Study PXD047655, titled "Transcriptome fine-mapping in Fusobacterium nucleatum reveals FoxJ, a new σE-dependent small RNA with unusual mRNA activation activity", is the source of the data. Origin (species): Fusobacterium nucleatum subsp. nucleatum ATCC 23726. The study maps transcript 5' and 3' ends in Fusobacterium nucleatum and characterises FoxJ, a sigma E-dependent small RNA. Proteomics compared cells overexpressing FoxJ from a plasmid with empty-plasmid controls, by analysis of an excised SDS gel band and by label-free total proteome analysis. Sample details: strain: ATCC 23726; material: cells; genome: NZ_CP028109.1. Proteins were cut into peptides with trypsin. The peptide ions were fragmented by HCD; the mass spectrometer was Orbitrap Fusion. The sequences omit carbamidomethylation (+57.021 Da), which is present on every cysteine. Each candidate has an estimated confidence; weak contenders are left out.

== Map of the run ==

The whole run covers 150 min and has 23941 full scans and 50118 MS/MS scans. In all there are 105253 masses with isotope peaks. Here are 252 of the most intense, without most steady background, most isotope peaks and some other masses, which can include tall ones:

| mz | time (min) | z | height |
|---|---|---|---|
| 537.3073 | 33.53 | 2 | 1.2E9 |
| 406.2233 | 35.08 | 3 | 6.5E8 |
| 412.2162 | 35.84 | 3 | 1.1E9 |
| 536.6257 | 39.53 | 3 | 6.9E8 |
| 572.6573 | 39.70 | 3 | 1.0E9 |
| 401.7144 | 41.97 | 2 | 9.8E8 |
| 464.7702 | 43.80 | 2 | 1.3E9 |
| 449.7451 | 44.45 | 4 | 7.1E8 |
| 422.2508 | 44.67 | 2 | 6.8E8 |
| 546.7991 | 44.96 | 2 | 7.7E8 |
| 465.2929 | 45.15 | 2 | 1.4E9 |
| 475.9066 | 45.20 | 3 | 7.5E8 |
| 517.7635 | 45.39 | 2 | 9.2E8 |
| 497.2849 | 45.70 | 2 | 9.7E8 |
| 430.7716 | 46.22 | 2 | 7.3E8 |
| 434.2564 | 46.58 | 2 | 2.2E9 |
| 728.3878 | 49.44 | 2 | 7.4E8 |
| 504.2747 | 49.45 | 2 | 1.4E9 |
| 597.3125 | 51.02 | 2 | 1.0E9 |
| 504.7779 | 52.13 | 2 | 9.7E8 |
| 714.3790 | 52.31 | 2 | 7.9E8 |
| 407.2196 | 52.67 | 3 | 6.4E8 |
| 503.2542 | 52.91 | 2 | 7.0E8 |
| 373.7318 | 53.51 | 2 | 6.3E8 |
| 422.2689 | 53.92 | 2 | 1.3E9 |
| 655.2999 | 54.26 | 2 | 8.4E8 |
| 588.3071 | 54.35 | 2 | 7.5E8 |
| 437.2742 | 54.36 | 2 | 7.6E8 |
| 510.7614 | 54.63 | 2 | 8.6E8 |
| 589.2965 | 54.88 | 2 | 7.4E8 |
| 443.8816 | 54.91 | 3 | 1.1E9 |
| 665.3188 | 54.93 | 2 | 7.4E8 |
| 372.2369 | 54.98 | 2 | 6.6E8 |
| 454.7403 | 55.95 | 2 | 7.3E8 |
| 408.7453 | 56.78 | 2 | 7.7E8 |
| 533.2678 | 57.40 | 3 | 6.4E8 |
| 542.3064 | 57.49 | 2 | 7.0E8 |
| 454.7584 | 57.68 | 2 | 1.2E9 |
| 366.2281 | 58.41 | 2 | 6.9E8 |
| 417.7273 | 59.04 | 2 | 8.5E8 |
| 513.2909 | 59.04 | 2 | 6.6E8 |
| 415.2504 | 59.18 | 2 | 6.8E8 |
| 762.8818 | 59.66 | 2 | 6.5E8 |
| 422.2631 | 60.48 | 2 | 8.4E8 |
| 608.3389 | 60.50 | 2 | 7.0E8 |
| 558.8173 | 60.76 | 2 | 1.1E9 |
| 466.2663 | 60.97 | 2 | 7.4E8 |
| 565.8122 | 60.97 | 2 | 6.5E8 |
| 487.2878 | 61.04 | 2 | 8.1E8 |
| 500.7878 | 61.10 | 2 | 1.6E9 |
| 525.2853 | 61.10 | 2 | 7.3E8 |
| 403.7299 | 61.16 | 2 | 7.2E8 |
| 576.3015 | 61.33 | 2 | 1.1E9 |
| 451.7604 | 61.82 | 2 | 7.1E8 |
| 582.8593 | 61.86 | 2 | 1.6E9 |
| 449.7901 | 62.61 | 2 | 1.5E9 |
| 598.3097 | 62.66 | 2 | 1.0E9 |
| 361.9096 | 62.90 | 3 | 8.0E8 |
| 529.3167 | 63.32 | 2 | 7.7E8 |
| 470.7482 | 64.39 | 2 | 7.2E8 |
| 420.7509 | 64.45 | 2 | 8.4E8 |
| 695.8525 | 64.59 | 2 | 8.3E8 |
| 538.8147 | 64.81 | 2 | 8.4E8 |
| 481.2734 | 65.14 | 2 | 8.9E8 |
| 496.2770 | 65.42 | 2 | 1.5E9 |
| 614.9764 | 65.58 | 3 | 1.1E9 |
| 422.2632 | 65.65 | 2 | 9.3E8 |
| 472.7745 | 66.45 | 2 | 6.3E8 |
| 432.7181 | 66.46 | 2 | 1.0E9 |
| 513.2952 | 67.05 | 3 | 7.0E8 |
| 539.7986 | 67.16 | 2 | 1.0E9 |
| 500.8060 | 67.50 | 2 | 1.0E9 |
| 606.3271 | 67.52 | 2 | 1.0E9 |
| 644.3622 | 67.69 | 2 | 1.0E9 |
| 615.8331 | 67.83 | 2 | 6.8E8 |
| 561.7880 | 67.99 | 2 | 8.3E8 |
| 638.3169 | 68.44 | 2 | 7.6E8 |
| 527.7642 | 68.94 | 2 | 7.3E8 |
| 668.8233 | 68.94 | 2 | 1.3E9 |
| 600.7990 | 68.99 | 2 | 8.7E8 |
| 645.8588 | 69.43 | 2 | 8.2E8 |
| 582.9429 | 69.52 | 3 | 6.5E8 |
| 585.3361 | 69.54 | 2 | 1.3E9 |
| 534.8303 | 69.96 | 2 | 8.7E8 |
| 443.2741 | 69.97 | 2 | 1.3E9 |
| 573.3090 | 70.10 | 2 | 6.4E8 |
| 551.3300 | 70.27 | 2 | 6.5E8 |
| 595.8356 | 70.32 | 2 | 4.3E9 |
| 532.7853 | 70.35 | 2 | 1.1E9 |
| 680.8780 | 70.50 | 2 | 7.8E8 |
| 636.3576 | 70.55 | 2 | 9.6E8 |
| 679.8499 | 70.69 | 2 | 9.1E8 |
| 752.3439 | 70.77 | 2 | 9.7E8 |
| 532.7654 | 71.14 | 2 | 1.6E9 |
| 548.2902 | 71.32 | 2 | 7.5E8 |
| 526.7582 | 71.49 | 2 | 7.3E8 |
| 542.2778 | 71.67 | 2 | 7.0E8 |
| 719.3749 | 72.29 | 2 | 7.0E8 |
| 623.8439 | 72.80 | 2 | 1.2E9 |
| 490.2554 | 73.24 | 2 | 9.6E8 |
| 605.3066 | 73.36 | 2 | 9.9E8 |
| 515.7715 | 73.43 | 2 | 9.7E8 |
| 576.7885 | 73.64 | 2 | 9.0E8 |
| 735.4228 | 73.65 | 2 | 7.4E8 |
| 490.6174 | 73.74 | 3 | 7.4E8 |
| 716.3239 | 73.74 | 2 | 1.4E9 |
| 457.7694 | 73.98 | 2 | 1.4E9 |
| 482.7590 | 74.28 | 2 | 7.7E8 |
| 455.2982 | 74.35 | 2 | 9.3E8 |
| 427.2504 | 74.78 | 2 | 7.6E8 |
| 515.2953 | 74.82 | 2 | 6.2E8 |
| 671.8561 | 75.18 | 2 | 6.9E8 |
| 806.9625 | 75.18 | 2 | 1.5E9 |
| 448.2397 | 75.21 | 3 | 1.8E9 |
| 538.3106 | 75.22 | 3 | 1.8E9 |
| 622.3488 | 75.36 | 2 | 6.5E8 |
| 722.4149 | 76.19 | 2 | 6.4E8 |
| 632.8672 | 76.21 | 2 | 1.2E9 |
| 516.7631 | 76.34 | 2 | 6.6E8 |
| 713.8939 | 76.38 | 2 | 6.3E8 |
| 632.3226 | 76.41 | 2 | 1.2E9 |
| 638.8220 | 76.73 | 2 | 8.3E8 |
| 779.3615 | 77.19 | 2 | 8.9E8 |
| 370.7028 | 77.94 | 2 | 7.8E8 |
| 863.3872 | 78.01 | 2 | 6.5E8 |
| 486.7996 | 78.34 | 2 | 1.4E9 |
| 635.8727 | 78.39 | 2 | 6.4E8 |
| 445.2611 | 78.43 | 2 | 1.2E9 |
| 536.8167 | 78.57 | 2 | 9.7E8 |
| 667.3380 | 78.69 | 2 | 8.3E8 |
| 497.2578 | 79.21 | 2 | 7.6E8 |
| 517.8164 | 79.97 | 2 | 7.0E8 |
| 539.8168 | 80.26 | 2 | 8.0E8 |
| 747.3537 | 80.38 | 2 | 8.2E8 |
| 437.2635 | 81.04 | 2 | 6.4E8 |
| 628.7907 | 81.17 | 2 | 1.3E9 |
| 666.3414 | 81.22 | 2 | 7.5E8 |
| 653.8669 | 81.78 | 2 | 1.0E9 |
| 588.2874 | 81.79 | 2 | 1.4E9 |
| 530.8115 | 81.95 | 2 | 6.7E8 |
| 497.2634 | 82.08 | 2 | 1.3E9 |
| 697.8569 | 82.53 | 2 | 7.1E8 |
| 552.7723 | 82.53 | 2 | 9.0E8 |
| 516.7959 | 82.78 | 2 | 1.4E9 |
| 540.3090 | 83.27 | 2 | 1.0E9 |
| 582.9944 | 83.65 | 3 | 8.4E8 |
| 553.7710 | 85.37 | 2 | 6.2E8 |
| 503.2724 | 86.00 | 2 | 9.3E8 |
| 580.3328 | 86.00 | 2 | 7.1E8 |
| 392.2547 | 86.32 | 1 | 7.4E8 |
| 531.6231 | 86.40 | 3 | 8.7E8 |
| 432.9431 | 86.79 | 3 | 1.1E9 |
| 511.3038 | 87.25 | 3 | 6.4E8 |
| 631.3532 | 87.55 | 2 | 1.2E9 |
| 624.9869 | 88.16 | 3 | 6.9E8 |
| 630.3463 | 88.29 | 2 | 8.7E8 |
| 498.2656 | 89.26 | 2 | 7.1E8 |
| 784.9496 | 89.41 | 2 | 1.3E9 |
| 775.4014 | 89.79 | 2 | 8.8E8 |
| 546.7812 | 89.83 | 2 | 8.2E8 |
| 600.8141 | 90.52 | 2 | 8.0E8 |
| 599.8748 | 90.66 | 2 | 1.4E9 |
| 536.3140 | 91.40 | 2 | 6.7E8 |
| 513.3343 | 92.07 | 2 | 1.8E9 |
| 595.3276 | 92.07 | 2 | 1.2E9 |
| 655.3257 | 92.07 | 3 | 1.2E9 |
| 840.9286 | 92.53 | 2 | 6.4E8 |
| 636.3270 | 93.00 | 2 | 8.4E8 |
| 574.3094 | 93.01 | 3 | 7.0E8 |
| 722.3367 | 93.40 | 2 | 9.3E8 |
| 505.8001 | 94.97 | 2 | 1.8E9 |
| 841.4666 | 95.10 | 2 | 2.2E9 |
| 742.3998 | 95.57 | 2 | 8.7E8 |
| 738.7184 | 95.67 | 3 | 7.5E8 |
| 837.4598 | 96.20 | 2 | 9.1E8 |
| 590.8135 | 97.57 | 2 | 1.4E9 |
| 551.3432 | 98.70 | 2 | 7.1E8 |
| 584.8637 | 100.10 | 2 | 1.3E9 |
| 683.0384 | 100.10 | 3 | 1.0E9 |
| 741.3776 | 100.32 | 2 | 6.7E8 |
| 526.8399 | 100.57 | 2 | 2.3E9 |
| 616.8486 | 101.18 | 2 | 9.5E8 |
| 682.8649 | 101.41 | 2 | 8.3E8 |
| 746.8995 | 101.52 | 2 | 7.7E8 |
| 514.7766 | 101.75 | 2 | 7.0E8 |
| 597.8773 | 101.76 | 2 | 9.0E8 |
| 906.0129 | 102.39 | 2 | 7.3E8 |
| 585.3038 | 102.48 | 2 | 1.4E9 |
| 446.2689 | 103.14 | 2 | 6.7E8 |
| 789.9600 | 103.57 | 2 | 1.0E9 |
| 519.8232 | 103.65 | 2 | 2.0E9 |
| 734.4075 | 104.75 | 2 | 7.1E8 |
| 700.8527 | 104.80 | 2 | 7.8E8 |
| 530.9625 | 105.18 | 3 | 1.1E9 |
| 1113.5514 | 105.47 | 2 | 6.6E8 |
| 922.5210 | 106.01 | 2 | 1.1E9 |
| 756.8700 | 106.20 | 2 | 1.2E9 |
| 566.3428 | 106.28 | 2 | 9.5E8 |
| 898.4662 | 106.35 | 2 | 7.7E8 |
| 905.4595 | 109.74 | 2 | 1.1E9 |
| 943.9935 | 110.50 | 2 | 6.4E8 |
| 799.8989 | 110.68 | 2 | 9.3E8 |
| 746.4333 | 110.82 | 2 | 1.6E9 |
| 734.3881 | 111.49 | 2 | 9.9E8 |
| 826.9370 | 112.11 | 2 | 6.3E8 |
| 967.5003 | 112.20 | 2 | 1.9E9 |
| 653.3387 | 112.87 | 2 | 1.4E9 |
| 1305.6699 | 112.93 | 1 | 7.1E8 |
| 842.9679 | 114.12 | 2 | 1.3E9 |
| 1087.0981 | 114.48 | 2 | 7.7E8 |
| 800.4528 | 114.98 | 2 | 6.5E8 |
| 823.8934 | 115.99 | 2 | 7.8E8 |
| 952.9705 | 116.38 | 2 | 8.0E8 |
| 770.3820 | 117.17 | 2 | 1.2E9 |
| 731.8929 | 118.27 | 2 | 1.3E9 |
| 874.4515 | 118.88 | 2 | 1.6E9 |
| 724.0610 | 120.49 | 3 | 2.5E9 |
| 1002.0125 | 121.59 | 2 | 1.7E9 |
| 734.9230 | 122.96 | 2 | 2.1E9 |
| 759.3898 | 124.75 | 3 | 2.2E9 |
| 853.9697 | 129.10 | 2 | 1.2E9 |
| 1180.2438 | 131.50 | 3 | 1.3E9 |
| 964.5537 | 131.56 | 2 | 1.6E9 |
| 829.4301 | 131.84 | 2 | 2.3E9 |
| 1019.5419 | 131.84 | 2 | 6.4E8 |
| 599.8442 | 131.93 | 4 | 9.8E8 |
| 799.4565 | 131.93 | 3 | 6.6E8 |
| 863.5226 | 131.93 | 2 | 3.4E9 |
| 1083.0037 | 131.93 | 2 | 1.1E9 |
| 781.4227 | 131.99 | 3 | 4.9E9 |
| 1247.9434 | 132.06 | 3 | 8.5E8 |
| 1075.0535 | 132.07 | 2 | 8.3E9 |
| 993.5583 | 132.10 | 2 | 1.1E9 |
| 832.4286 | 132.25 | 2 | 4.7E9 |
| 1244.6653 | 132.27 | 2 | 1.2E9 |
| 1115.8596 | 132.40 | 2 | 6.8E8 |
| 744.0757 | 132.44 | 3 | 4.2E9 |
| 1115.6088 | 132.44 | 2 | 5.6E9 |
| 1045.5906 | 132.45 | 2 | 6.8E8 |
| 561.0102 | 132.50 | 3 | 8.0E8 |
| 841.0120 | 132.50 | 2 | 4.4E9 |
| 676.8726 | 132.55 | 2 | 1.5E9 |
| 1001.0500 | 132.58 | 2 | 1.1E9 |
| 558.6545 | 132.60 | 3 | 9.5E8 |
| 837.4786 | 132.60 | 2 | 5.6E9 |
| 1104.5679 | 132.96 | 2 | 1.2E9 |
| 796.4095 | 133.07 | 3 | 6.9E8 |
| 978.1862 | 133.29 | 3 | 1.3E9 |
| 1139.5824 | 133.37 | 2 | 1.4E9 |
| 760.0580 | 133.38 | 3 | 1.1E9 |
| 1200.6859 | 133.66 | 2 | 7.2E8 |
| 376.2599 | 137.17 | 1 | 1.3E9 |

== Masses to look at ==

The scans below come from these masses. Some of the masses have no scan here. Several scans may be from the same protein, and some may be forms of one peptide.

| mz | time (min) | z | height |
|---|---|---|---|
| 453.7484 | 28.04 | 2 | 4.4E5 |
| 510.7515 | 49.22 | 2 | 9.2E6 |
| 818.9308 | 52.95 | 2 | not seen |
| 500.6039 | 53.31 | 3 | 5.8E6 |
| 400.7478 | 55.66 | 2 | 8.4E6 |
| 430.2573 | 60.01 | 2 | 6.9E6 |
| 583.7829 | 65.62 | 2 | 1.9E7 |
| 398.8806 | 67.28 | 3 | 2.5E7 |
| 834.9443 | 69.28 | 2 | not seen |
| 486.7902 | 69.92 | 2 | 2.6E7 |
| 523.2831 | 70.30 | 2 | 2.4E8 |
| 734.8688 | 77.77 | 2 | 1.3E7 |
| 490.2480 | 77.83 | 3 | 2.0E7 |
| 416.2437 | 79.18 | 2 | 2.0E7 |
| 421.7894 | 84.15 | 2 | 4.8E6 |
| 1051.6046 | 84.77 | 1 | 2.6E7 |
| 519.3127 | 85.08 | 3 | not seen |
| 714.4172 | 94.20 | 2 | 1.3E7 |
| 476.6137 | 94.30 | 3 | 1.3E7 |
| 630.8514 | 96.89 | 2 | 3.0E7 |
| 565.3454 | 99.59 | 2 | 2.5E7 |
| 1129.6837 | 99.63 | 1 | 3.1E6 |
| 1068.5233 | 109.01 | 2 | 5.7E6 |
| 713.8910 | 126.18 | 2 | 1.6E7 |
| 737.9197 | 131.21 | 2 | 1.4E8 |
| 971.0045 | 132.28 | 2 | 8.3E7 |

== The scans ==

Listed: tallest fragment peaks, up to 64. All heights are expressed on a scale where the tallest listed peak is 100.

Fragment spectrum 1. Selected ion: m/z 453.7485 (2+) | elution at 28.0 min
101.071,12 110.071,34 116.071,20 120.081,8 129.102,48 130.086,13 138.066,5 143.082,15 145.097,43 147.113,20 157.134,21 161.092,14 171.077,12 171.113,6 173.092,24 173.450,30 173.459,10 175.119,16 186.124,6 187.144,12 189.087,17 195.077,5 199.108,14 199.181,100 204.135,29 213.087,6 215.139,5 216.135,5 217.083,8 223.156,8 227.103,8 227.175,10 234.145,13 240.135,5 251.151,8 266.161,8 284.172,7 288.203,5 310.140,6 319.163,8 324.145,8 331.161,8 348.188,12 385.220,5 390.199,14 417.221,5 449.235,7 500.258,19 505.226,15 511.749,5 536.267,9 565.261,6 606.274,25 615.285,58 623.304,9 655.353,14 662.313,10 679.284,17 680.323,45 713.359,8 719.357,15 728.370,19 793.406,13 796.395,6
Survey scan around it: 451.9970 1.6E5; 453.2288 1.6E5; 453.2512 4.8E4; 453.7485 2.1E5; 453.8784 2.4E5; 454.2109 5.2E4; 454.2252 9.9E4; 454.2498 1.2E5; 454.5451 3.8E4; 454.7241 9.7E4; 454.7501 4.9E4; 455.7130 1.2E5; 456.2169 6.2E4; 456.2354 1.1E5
ID: ILGSSTNSK
Conf.: very high
Interpreted peaks:
- y1-H2O+, 129.102
- y1-NH3+, 130.086
- y1+, 147.113
- a2+, 199.181
- y2-H2O+, 216.135
- b2+, 227.175
- y2+, 234.145
- y3-NH3+, 331.161
- y3+, 348.188
- y4+, 449.235
- y5+, 536.267
- y6-NH3+, 606.274
- y6+, 623.304
- y7-H2O+, 662.313
- y7+, 680.323
- y8+, 793.406

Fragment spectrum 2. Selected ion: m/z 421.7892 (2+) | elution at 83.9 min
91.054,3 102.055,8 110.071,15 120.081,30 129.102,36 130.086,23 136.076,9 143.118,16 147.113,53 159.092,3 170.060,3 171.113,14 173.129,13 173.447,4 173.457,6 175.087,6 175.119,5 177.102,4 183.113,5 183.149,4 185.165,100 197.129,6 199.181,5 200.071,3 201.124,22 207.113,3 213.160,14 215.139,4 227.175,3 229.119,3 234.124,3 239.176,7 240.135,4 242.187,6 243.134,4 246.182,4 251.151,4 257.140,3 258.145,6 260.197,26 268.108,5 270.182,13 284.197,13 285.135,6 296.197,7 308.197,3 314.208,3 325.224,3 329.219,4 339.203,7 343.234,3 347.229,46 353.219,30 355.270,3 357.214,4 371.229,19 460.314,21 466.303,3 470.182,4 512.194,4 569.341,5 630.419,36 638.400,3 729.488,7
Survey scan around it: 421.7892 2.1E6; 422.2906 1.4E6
ID: LVGIISLK
Conf.: low
Alternatives: LVGLISLK [low]
Interpreted peaks (best match):
- y1-H2O+, 129.102
- y1-NH3+, 130.086
- internal-GI-CO, 143.118
- y1+, 147.113
- internal-GI, 171.113
- internal-IS-CO, 173.129
- internal-IS-H2O, 183.113
- a2+, 185.165
- internal-II-CO, 199.181
- internal-IS, 201.124
- b2+, 213.160
- internal-II, 227.175
- a3+, 242.187
- y2+, 260.197
- b3+, 270.182
- internal-GII, 284.197
- internal-IIS-H2O, 296.197
- internal-IIS, 314.208
- y3-H2O+, 329.219
- y3+, 347.229
- internal-GIIS, 371.229
- y4+, 460.314
- y6+, 630.419
- y7+, 729.488

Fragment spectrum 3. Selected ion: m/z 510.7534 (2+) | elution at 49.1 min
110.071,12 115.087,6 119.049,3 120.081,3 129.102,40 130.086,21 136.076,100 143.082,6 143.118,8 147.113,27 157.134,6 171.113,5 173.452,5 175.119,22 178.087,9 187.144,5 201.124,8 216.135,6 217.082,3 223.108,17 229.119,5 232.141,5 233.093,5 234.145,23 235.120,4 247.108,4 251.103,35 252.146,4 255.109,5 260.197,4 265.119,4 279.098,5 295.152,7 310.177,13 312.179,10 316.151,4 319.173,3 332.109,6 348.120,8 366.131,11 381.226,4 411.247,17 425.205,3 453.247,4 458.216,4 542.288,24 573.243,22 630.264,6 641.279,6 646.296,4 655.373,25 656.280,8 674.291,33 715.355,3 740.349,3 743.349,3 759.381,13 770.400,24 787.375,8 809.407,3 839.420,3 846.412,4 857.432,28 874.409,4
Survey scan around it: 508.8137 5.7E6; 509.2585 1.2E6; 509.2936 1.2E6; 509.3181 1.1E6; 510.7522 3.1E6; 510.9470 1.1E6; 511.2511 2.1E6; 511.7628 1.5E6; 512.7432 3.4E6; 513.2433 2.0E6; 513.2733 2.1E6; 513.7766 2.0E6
ID: YSDLMVHR
Conf.: high
Interpreted peaks:
- imm. H, 110.071
- imm. Y, 136.076
- y1+, 175.119
- internal-DL-CO, 201.124
- a2+, 223.108
- internal-DL, 229.119
- b2-H2O+, 233.093
- b2+, 251.103
- y2-NH3+, 295.152
- y2+, 312.179
- internal-SDL, 316.151
- b3-H2O+, 348.120
- b3+, 366.131
- y3+, 411.247
- y4+, 542.288
- y5+, 655.373
- y6+, 770.400
- y7-H2O+, 839.420
- y7+, 857.432

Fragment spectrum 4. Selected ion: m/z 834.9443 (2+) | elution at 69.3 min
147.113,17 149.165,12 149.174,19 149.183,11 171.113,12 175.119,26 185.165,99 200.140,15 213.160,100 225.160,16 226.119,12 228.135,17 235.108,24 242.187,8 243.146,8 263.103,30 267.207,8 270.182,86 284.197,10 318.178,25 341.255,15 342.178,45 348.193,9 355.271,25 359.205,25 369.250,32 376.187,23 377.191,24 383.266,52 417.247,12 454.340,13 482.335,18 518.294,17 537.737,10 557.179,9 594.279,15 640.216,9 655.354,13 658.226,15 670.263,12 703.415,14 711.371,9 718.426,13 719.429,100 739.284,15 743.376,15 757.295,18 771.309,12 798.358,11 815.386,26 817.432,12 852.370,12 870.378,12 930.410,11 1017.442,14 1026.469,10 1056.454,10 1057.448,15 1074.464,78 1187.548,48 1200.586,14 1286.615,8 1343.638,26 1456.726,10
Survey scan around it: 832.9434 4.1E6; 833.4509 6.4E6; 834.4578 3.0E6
ID: IVIGVIGSDCHTVGNK
Conf.: very high
Interpreted peaks:
- y1+, 147.113
- internal-IG, 171.113
- a2+, 185.165
- b2+, 213.160
- y2-H2O+, 243.146
- internal-VIG, 270.182
- y3+, 318.178
- a4+, 355.271
- internal-VIGV, 369.250
- b4+, 383.266
- y4+, 417.247
- a5+, 454.340
- b5+, 482.335
- y5+, 518.294
- y10++, 537.737
- y11++, 594.279
- y6+, 655.354
- y7-NH3+, 798.358
- y7+, 815.386
- y8+, 930.410
- y9+, 1017.442
- y10-H2O+, 1056.454
- y10-NH3+, 1057.448
- y10+, 1074.464
- y11+, 1187.548
- y12+, 1286.615
- y13+, 1343.638
- y14+, 1456.726

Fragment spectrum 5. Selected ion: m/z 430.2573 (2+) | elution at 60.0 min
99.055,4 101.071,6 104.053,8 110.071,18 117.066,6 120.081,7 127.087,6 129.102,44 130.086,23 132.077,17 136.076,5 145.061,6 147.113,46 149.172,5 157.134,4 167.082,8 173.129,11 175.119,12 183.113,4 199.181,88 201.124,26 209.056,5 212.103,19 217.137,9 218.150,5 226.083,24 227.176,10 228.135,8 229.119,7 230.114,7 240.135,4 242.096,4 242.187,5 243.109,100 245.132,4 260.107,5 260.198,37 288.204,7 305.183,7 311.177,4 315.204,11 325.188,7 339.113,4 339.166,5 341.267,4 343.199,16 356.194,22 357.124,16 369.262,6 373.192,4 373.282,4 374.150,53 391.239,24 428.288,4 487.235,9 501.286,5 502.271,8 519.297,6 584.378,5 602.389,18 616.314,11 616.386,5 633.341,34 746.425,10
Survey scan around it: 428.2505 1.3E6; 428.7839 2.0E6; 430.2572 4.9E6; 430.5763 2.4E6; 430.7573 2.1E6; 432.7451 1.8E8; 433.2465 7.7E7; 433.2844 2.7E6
ID: LINQMLK
Conf.: high
Interpreted peaks:
- imm. Q, 101.071
- imm. M, 104.053
- y1-H2O+, 129.102
- y1-NH3+, 130.086
- y1+, 147.113
- a2+, 199.181
- b2+, 227.176
- y2-H2O+, 242.187
- y2+, 260.198
- internal-INQ, 356.194
- internal-QML, 373.192
- internal-NQM, 374.150
- y3+, 391.239
- internal-INQM, 487.235
- y4-H2O+, 501.286
- y4-NH3+, 502.271
- y4+, 519.297
- y5-NH3+, 616.314
- y5+, 633.341
- y6+, 746.425

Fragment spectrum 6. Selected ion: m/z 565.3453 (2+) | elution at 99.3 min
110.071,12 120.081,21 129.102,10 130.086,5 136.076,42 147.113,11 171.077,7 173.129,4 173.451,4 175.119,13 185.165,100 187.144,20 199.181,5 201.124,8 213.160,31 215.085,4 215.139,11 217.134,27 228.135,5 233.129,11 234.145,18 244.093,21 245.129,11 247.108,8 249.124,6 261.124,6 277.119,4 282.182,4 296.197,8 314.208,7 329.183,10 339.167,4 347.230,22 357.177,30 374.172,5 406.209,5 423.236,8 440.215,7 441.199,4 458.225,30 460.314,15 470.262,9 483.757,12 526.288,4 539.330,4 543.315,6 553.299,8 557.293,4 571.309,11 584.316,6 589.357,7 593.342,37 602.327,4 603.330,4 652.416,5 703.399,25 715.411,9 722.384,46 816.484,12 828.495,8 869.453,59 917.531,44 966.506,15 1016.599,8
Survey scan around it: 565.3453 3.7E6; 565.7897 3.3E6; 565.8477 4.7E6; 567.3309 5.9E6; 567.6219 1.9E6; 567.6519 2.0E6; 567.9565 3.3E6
ID: IVTLNEILSK
Conf.: very high
Interpreted peaks:
- y1-H2O+, 129.102
- y1-NH3+, 130.086
- y1+, 147.113
- a2+, 185.165
- b2+, 213.160
- y2+, 234.145
- b3-H2O+, 296.197
- b3+, 314.208
- internal-TLN, 329.183
- internal-LNE-H2O, 339.167
- y3+, 347.230
- internal-LNE, 357.177
- internal-TLNE, 458.225
- y4+, 460.314
- internal-LNEI, 470.262
- y5+, 589.357
- y6+, 703.399
- y7+, 816.484
- y8+, 917.531
- y9+, 1016.599
Probable co-eluting peptide: YPFEGIFTR [z=2] - y1+ 175.119, b2+ 261.124, y3+ 423.236, y5+ 593.342, y6+ 722.384, y7+ 869.453, y8+ 966.506

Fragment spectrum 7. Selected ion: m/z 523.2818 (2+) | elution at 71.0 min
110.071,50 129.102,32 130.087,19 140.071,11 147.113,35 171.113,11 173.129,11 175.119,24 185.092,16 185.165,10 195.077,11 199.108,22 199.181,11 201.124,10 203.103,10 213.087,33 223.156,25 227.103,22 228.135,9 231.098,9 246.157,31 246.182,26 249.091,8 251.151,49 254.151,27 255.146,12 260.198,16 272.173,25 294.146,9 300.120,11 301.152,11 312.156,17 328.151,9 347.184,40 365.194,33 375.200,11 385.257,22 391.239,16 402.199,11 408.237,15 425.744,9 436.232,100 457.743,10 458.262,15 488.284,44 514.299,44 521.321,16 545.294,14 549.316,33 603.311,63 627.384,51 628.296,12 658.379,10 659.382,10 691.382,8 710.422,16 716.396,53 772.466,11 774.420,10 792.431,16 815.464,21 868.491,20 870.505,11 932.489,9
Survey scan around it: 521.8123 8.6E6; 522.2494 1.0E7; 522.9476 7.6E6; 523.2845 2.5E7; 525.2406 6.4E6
ID: ETVLDLEAR
Conf.: very high
Interpreted peaks:
- y1+, 175.119
- a2+, 203.103
- b2-H2O+, 213.087
- b2+, 231.098
- y2+, 246.157
- b3-H2O+, 312.156
- y3+, 375.200
- y7++, 408.237
- y4+, 488.284
- y5+, 603.311
- y6+, 716.396
- y7+, 815.464

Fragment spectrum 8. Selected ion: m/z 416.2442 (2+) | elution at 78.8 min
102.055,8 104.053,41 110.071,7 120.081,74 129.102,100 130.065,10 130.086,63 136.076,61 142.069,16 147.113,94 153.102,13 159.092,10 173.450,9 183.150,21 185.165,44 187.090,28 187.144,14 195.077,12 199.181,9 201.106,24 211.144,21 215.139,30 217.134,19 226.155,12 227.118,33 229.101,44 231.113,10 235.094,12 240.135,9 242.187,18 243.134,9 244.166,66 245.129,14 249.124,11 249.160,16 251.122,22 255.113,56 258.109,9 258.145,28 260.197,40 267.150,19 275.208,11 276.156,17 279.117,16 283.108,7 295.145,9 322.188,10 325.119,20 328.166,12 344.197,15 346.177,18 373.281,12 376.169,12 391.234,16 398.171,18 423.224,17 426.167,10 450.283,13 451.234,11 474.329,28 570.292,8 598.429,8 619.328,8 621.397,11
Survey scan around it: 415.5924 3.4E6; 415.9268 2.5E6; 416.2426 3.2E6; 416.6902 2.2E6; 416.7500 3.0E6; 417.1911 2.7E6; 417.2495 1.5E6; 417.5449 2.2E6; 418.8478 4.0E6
ID: ELDTLLK
Conf.: moderate
Interpreted peaks:
- a1+, 102.055
- y1-H2O+, 129.102
- y1-NH3+, 130.086
- y1+, 147.113
- a2+, 215.139
- y2-H2O+, 242.187
- b2+, 243.134
- y2+, 260.197
- y3+, 373.281
- y4+, 474.329

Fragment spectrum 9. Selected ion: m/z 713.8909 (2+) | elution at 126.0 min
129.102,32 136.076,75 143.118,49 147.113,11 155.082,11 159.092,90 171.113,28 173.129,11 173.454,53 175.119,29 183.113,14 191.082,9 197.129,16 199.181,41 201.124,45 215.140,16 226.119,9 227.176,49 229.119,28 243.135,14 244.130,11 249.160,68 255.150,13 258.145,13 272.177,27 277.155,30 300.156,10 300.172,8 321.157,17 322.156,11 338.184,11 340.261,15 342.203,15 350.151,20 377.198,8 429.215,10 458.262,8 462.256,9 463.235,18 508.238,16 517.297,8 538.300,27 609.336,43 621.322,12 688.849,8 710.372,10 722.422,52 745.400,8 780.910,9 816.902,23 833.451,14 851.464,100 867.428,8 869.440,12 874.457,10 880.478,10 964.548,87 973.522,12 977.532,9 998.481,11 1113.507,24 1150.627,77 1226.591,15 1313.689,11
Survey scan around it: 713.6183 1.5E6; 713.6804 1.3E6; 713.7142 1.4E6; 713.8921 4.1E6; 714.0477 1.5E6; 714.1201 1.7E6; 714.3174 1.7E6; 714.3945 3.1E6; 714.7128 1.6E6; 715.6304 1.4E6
ID: IYWLELASIYR
Conf.: very high
Interpreted peaks:
- imm. Y, 136.076
- imm. W, 159.092
- internal-SI-CO, 173.129
- y1+, 175.119
- internal-SI-H2O, 183.113
- internal-SI, 201.124
- internal-LE-CO, 215.140
- internal-LE, 243.135
- a2+, 249.160
- internal-WL-CO, 272.177
- b2+, 277.155
- internal-WL, 300.172
- y2-NH3+, 321.157
- internal-YW-CO, 322.156
- y2+, 338.184
- internal-YW, 350.151
- internal-WLE, 429.215
- b3+, 463.235
- y4+, 538.300
- y5+, 609.336
- y6+, 722.422
- y7-H2O+, 833.451
- y7+, 851.464
- y8+, 964.548
- y9+, 1150.627
- y10+, 1313.689
Probable co-eluting peptide: ILLLVEEVGELAK [z=2] - y1+ 147.113, b2+ 227.176, b3+ 340.261, y5+ 517.297, y8+ 874.457, y9+ 973.522

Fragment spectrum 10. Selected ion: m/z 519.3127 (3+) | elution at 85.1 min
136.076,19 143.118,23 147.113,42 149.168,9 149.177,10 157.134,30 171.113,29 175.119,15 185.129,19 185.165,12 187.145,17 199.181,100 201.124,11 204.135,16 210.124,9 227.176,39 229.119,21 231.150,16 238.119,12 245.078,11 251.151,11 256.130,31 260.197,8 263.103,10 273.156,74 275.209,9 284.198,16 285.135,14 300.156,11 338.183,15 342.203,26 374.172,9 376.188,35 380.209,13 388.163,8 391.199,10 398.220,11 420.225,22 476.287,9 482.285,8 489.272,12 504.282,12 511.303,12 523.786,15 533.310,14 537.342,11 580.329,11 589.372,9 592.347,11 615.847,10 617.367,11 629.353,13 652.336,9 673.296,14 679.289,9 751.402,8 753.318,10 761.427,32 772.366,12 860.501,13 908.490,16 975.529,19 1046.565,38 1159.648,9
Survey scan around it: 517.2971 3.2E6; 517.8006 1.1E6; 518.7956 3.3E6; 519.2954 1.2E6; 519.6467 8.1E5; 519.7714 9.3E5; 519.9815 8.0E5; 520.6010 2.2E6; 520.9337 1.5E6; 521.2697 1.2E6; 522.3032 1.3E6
ID: LIVAIADVSHYVKK
Conf.: very high
Interpreted peaks:
- imm. Y, 136.076
- y1+, 147.113
- a2+, 199.181
- b2+, 227.176
- y2+, 275.209
- internal-IVA, 284.198
- internal-IAD, 300.156
- internal-SHY, 388.163
- y9++, 523.786
- y4+, 537.342
- y10++, 580.329
- y11++, 615.847
- y6+, 761.427
- y7+, 860.501
- y8+, 975.529
- y9+, 1046.565
- y10+, 1159.648

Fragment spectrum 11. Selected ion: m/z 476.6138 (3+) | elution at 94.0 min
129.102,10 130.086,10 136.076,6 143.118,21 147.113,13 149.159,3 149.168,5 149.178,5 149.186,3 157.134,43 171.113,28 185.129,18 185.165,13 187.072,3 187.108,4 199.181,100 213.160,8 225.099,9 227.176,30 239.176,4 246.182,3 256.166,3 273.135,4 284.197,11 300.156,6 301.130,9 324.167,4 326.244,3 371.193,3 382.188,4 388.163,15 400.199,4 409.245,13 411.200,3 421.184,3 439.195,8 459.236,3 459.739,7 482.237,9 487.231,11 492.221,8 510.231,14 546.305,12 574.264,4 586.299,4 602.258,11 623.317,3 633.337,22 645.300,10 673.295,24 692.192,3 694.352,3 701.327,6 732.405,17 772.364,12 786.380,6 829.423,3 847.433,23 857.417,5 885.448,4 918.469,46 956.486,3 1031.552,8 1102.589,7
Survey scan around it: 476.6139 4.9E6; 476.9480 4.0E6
Against scan 10, this peptide measures about 128.10 Da lighter. The peaks in common include that scan's b2+ and y1+. Moved by the same mass: that scan's y4+ to 409.245 (y3+ here), y6+ to 633.337 (y5+ here), y7+ to 732.405 (y6+ here), y8+ to 847.433 (y7+ here), y9+ to 918.469 (y8+ here).
ID: LIVAIADVSHYVK
Conf.: very high
Interpreted peaks:
- y1-H2O+, 129.102
- y1-NH3+, 130.086
- imm. Y, 136.076
- internal-VA-CO, 143.118
- y1+, 147.113
- internal-AI-CO, 157.134
- internal-VA, 171.113
- internal-AI, 185.129
- internal-IV-CO, 185.165
- internal-AD, 187.072
- internal-VS, 187.108
- a2+, 199.181
- internal-IV, 213.160
- internal-SH, 225.099
- b2+, 227.176
- y2+, 246.182
- internal-AIA, 256.166
- internal-HY-CO, 273.135
- internal-IVA, 284.197
- internal-IAD, 300.156
- internal-HY, 301.130
- internal-VSH, 324.167
- b3+, 326.244
- internal-AIAD, 371.193
- internal-SHY, 388.163
- internal-HYV, 400.199
- y3+, 409.245
- internal-DVSH, 439.195
- y8++, 459.739
- internal-VSHY, 487.231
- y4+, 546.305
- y5+, 633.337
- y6+, 732.405
- y7-H2O+, 829.423
- y7+, 847.433
- y8+, 918.469
- y9+, 1031.552
- y10+, 1102.589

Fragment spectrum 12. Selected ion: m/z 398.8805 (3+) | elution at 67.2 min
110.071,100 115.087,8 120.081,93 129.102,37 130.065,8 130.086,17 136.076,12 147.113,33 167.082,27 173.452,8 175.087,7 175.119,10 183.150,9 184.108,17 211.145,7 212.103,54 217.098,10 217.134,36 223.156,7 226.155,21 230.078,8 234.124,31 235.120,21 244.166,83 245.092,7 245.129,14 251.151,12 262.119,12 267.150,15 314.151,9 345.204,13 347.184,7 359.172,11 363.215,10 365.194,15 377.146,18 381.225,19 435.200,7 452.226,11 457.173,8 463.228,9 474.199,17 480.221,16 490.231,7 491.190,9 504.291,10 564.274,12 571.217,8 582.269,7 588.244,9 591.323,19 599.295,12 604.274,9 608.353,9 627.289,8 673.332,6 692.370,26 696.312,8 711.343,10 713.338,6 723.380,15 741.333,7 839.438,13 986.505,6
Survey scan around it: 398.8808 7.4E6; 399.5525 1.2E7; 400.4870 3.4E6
ID: IPNFDNLHPK
Conf.: low
Alternatives: IPNFDNIHPK [low]
Interpreted peaks (best match):
- imm. H, 110.071
- imm. F, 120.081
- y1-H2O+, 129.102
- y1-NH3+, 130.086
- y1+, 147.113
- a2+, 183.150
- b2+, 211.145
- y2-H2O+, 226.155
- y2+, 244.166
- internal-PNF, 359.172
- y3-H2O+, 363.215
- internal-NLH, 365.194
- internal-NFD, 377.146
- y3+, 381.225
- internal-PNFD, 474.199
- internal-DNLH, 480.221
- internal-FDNL, 490.231
- internal-NFDN, 491.190
- internal-PNFDN, 588.244
- y5-NH3+, 591.323
- y5+, 608.353
- y6+, 723.380

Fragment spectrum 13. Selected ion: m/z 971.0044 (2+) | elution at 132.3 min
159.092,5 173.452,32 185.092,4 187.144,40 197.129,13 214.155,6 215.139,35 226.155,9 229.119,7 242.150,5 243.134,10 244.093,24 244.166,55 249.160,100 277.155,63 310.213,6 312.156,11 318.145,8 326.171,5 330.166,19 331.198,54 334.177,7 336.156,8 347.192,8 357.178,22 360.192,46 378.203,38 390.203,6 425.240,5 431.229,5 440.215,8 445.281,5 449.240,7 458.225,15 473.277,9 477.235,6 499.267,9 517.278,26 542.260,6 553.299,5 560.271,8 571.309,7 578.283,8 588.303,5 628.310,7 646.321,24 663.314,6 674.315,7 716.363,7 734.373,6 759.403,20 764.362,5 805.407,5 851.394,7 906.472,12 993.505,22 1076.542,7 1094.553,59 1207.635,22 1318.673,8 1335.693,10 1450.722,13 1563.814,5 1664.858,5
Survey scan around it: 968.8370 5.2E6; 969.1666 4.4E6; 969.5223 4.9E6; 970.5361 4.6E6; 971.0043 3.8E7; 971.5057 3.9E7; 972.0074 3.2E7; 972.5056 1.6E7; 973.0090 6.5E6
ID: YLTLDQITSFLEWSPK
Conf.: very high
Interpreted peaks:
- imm. W, 159.092
- internal-SP, 185.092
- internal-LT-CO, 187.144
- internal-LT-H2O, 197.129
- internal-QI-CO, 214.155
- internal-LT, 215.139
- y2-H2O+, 226.155
- internal-LD, 229.119
- internal-QI, 242.150
- internal-LE, 243.134
- internal-DQ, 244.093
- y2+, 244.166
- a2+, 249.160
- b2+, 277.155
- internal-TLD-H2O, 312.156
- internal-TSF-H2O, 318.145
- internal-TLD, 330.166
- y3+, 331.198
- internal-TSF, 336.156
- internal-LDQ, 357.178
- b3-H2O+, 360.192
- b3+, 378.203
- internal-FLE, 390.203
- internal-ITSF, 449.240
- internal-TLDQ, 458.225
- b4-H2O+, 473.277
- internal-SFLE, 477.235
- y4-H2O+, 499.267
- y4+, 517.278
- b5-H2O+, 588.303
- y5-H2O+, 628.310
- y5+, 646.321
- b6-H2O+, 716.363
- b6+, 734.373
- y6+, 759.403
- y7+, 906.472
- y8+, 993.505
- y9-H2O+, 1076.542
- y9+, 1094.553
- y10+, 1207.635
- y11-NH3+, 1318.673
- y11+, 1335.693
- y12+, 1450.722
- y13+, 1563.814
- y14+, 1664.858

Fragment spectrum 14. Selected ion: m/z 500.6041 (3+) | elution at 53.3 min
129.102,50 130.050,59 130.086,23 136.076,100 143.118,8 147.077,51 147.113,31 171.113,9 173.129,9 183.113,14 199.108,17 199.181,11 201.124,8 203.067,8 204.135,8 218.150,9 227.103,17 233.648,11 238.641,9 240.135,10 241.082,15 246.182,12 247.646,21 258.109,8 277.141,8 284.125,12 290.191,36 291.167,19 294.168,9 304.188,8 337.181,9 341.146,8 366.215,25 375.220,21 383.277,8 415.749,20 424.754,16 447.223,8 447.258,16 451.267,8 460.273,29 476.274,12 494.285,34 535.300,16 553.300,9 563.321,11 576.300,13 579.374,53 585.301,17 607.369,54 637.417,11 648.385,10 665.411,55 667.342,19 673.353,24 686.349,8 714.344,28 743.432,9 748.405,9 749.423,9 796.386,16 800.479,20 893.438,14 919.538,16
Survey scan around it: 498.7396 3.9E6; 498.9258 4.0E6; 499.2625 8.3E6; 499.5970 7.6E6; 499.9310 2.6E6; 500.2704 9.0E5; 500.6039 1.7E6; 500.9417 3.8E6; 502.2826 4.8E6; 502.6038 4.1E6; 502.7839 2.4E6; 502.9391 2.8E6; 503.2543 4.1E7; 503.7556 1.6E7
ID: HRLSLPENSGYVK
Conf.: very high
Interpreted peaks:
- y1-H2O+, 129.102
- y1-NH3+, 130.086
- imm. Y, 136.076
- y1+, 147.113
- b4-H2O++, 238.641
- y2+, 246.182
- b4++, 247.646
- b2-NH3+, 277.141
- b2+, 294.168
- b5++, 304.188
- internal-PEN, 341.146
- y8++, 447.223
- b4-H2O+, 476.274
- b4+, 494.285
- y5+, 553.300
- a5+, 579.374
- b5+, 607.369
- y6+, 667.342
- y7+, 796.386
- y8+, 893.438
Probable co-eluting peptide: ILRPANYPEGVSGK [z=3] - y2+ 204.135, y3+ 291.167, b3+ 383.277, y5+ 447.258, y6+ 576.300, b6+ 665.411, y7+ 673.353

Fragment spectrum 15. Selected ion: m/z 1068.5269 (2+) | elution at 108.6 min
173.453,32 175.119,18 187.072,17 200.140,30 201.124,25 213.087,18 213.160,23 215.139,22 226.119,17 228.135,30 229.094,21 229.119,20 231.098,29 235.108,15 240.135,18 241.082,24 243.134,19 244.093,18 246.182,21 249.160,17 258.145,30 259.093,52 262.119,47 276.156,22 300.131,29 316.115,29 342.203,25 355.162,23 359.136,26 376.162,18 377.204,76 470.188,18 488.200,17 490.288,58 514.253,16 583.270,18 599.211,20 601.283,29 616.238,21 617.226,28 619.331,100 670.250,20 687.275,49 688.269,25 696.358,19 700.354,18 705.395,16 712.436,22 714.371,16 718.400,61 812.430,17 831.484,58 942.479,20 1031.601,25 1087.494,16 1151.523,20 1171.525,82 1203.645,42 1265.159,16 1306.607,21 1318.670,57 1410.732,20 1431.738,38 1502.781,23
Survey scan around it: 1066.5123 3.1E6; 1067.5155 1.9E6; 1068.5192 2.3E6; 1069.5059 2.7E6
ID: EEFNNALDGDTVLVEITEK
Conf.: low
Alternatives: EEFNNALDGDTVLVELTEK [low]
Interpreted peaks (best match):
- internal-TV, 201.124
- internal-VL, 213.160
- internal-IT, 215.139
- internal-NN, 229.094
- internal-LD, 229.119
- a2+, 231.098
- b2-H2O+, 241.082
- internal-EI, 243.134
- y2-H2O+, 258.145
- b2+, 259.093
- internal-FN, 262.119
- y2+, 276.156
- internal-NNA, 300.131
- internal-LVE, 342.203
- internal-FNN, 376.162
- y3+, 377.204
- y4+, 490.288
- b5-H2O+, 616.238
- b5-NH3+, 617.226
- y5+, 619.331
- b6-H2O+, 687.275
- y6+, 718.400
- y7+, 831.484
- y9+, 1031.601
- y11+, 1203.645
- y12+, 1318.670

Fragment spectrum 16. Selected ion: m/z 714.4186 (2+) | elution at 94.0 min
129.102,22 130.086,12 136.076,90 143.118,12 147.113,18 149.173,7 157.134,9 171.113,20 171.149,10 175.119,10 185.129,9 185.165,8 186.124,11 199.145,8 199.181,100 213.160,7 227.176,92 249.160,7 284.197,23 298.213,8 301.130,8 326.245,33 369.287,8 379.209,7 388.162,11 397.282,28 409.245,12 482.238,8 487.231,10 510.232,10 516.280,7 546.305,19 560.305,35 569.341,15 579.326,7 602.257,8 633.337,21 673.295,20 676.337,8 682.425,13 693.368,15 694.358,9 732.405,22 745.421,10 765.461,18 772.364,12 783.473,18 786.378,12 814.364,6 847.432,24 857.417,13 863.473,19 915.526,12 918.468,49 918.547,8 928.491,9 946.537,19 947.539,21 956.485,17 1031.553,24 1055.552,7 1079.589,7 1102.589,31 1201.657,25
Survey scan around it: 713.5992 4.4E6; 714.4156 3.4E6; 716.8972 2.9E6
The same neutral mass as scan 11, in a different charge state and at about the same time. The peaks in common include that scan's y3+, y4+, y5+, y6+, y7+, y8+, y9+ and y10+.
ID: LIVAIADVSHYVK
Conf.: very high
Interpreted peaks:
- y1-H2O+, 129.102
- y1-NH3+, 130.086
- imm. Y, 136.076
- internal-VA-CO, 143.118
- y1+, 147.113
- internal-AI-CO, 157.134
- internal-VA, 171.113
- internal-AI, 185.129
- internal-IV-CO, 185.165
- a2+, 199.181
- internal-IV, 213.160
- b2+, 227.176
- internal-IVA, 284.197
- internal-HY, 301.130
- b3+, 326.245
- a4+, 369.287
- internal-SHY, 388.162
- b4+, 397.282
- y3+, 409.245
- internal-VSHY, 487.231
- y9++, 516.280
- y4+, 546.305
- y5+, 633.337
- y6+, 732.405
- y7+, 847.432
- y8+, 918.468
- y9+, 1031.553
- y10+, 1102.589
- y11+, 1201.657
Probable co-eluting peptide: RVEIALTYIYGIGKPTSQK [z=3] - y5+ 560.305, b5+ 569.341, b6+ 682.425, y7+ 745.421, b7+ 783.473, y9+ 915.526, b8+ 946.537

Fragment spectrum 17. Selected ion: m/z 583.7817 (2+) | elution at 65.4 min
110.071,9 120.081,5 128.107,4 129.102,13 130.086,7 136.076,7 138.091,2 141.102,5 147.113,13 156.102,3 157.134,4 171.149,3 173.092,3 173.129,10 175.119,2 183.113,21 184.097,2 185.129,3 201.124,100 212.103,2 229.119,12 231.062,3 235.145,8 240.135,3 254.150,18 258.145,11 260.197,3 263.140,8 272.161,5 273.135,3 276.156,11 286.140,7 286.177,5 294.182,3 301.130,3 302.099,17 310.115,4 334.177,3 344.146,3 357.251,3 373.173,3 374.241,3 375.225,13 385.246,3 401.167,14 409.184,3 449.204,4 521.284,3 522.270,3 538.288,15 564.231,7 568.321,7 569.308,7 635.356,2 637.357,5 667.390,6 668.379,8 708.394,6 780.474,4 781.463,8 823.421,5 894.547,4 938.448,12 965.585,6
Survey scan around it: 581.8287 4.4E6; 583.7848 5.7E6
ID: DLDDAVYVEK
Conf.: very high
Interpreted peaks:
- y1-H2O+, 129.102
- y1-NH3+, 130.086
- imm. Y, 136.076
- y1+, 147.113
- a2+, 201.124
- b2+, 229.119
- internal-DD, 231.062
- internal-VY-CO, 235.145
- y2-H2O+, 258.145
- internal-VY, 263.140
- y2+, 276.156
- internal-DAV, 286.140
- internal-DDA, 302.099
- internal-AVY, 334.177
- b3+, 344.146
- y3+, 375.225
- internal-DDAV, 401.167
- internal-DAVY, 449.204
- y4+, 538.288
- y5+, 637.357
- y6+, 708.394
- y7+, 823.421
- y8+, 938.448
Probable co-eluting peptide: VTALLVGHNIK [z=2] - y2+ 260.197, b3+ 272.161, y3+ 374.241, b4+ 385.246, y5+ 568.321, y6+ 667.390, y7+ 780.474

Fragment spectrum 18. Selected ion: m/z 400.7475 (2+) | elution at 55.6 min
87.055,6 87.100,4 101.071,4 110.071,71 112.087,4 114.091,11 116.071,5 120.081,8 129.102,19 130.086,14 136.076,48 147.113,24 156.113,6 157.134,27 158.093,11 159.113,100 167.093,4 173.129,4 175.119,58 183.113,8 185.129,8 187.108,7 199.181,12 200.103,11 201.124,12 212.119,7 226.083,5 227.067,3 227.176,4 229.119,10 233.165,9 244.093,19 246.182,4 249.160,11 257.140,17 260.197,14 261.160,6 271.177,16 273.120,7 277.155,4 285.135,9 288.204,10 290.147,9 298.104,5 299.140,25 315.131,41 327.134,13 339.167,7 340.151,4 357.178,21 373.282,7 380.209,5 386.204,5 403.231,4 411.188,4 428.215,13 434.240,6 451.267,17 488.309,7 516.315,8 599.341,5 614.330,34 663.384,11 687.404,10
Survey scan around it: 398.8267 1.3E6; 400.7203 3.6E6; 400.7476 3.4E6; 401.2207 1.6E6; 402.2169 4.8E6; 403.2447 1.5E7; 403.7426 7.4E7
ID: GAAIDIIK
Conf.: moderate
Interpreted peaks:
- a2+, 101.071
- y1-H2O+, 129.102
- y1-NH3+, 130.086
- y1+, 147.113
- b3+, 200.103
- y2+, 260.197
- y3+, 373.282
- b5+, 428.215
- y4+, 488.309

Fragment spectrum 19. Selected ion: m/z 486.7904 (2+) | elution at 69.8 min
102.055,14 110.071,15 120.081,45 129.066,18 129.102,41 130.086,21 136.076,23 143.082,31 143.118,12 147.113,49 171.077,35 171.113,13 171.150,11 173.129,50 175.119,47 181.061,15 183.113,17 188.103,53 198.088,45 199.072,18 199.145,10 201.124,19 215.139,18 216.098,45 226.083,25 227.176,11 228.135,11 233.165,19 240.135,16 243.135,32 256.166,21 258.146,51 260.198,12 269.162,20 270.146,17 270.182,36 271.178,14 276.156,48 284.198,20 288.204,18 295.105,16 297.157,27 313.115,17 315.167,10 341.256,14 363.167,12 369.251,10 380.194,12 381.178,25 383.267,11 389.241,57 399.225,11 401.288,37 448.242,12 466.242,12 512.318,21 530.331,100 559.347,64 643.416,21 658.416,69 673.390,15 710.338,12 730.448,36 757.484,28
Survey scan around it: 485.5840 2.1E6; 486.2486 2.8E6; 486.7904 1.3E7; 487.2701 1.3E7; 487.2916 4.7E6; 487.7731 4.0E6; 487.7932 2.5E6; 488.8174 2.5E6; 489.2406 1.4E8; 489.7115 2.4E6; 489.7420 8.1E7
ID: NTVVGILEK
Conf.: very high
Interpreted peaks:
- imm. E, 102.055
- y1-H2O+, 129.102
- y1-NH3+, 130.086
- y1+, 147.113
- a2+, 188.103
- b2-H2O+, 198.088
- b2-NH3+, 199.072
- b2+, 216.098
- internal-VVG, 256.166
- y2-H2O+, 258.146
- internal-VGI, 270.182
- y2+, 276.156
- internal-GIL, 284.198
- b3-H2O+, 297.157
- b3+, 315.167
- internal-VVGI, 369.251
- internal-VGIL, 383.267
- y3+, 389.241
- y5+, 559.347
- y6+, 658.416
- y7+, 757.484
Probable co-eluting peptide: ENSIELLR [z=2] - y1+ 175.119, y2+ 288.204, y3+ 401.288, y4+ 530.331, y5+ 643.416, y6+ 730.448

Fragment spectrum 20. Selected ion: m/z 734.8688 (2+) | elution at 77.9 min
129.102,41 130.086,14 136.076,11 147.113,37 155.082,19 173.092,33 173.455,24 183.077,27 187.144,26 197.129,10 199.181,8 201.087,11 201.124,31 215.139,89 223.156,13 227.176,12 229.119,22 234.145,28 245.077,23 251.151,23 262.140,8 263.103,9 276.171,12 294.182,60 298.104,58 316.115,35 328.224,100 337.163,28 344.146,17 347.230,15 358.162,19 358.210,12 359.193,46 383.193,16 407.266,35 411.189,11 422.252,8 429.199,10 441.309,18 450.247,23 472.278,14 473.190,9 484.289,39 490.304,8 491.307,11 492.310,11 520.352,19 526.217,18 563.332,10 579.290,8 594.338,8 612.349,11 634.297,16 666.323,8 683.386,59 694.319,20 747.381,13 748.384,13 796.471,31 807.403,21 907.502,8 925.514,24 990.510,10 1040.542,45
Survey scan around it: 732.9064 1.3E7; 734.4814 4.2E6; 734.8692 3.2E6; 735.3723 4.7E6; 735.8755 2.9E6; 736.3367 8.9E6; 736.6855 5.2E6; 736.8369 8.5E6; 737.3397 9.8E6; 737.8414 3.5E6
ID: EADLDEIAQHISK
Conf.: very high
Interpreted peaks:
- y1-H2O+, 129.102
- y1-NH3+, 130.086
- y1+, 147.113
- a2+, 173.092
- b2-H2O+, 183.077
- b2+, 201.087
- y2+, 234.145
- b3-H2O+, 298.104
- b3+, 316.115
- internal-AQH, 337.163
- internal-DLD, 344.146
- y3+, 347.230
- internal-LDE, 358.162
- b4-H2O+, 411.189
- b4+, 429.199
- internal-IAQH, 450.247
- internal-DLDE, 473.190
- y4+, 484.289
- b5-H2O+, 526.217
- y5-H2O+, 594.338
- y5+, 612.349
- y6+, 683.386
- y7+, 796.471
- y8-H2O+, 907.502
- y8+, 925.514
- y9+, 1040.542

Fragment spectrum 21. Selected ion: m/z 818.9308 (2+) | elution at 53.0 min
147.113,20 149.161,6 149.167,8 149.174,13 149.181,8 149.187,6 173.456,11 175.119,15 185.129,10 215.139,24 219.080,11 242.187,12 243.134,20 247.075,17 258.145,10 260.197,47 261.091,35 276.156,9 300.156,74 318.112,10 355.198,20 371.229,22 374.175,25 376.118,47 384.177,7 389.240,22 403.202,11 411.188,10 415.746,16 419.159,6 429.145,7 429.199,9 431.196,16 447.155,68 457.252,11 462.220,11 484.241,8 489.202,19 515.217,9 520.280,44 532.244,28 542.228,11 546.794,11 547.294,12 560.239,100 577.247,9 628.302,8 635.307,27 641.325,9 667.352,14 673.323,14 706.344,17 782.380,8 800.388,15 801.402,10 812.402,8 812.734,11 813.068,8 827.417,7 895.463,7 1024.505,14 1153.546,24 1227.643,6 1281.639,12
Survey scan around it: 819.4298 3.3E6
ID: EIIKEEIDYSNRK
Conf.: high
Interpreted peaks:
- y1+, 147.113
- a2+, 215.139
- b2+, 243.134
- y10++, 641.325
- y5+, 667.352
- y6+, 782.380
- y7+, 895.463
- y8+, 1024.505
- y9+, 1153.546
- y10+, 1281.639

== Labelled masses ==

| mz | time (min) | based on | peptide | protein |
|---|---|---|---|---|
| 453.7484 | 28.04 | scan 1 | ILGSSTNSK | rnr |
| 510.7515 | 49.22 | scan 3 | YSDLMVHR | rnr |
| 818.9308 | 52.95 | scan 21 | EIIKEEIDYSNRK | rnr |
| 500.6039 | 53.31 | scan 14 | HRLSLPENSGYVK | rnr |
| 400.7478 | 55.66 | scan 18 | GAAIDIIK (uncertain) | - |
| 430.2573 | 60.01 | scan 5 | LINQMLK | mgtE |
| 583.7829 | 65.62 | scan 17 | DLDDAVYVEK | rnr |
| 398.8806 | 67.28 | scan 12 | IPNFDNLHPK (I or L uncertain) | rnr |
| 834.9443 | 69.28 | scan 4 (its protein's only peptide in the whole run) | IVIGVIGSDCHTVGNK | glmS (rests on one peptide) |
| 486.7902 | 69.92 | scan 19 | NTVVGILEK | rnr |
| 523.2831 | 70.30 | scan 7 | ETVLDLEAR | rnr |
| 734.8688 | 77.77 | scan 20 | EADLDEIAQHISK | rnr |
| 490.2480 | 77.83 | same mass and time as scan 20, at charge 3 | EADLDEIAQHISK | rnr |
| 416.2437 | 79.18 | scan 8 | ELDTLLK (uncertain) | - |
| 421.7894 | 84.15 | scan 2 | LVGIISLK (I or L uncertain) | mgtE |
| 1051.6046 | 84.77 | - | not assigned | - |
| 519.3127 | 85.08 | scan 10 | LIVAIADVSHYVKK | rnr |
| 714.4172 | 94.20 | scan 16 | LIVAIADVSHYVK | rnr |
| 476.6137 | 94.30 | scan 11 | LIVAIADVSHYVK | rnr |
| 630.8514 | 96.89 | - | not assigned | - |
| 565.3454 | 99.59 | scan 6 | IVTLNEILSK | rnr |
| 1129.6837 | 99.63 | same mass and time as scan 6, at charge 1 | IVTLNEILSK | rnr |
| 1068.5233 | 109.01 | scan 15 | EEFNNALDGDTVLVEITEK (I or L uncertain) | rnr |
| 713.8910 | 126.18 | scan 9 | IYWLELASIYR | rnr |
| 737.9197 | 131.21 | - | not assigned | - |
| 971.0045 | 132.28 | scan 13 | YLTLDQITSFLEWSPK | rnr |

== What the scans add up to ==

- Scans 1, 3, 6, 7, 9, 10, 11, 12, 13, 14, 15, 16, 17, 19, 20 and 21: 15 peptides of Ribonuclease R (rnr, D5RAL6). These scans cover residues 19-34, 58-70, 99-117, 137-145, 199-207, 233-245, 262-271, 279-301, 459-469, 479-488, 493-502, 558-565 and 580-592 of its 700 residues.
- Scans 2 and 5: 2 peptides of Magnesium transporter MgtE (mgtE, D5RBD4). These scans cover residues 120-126 and 178-185 of its 449 residues.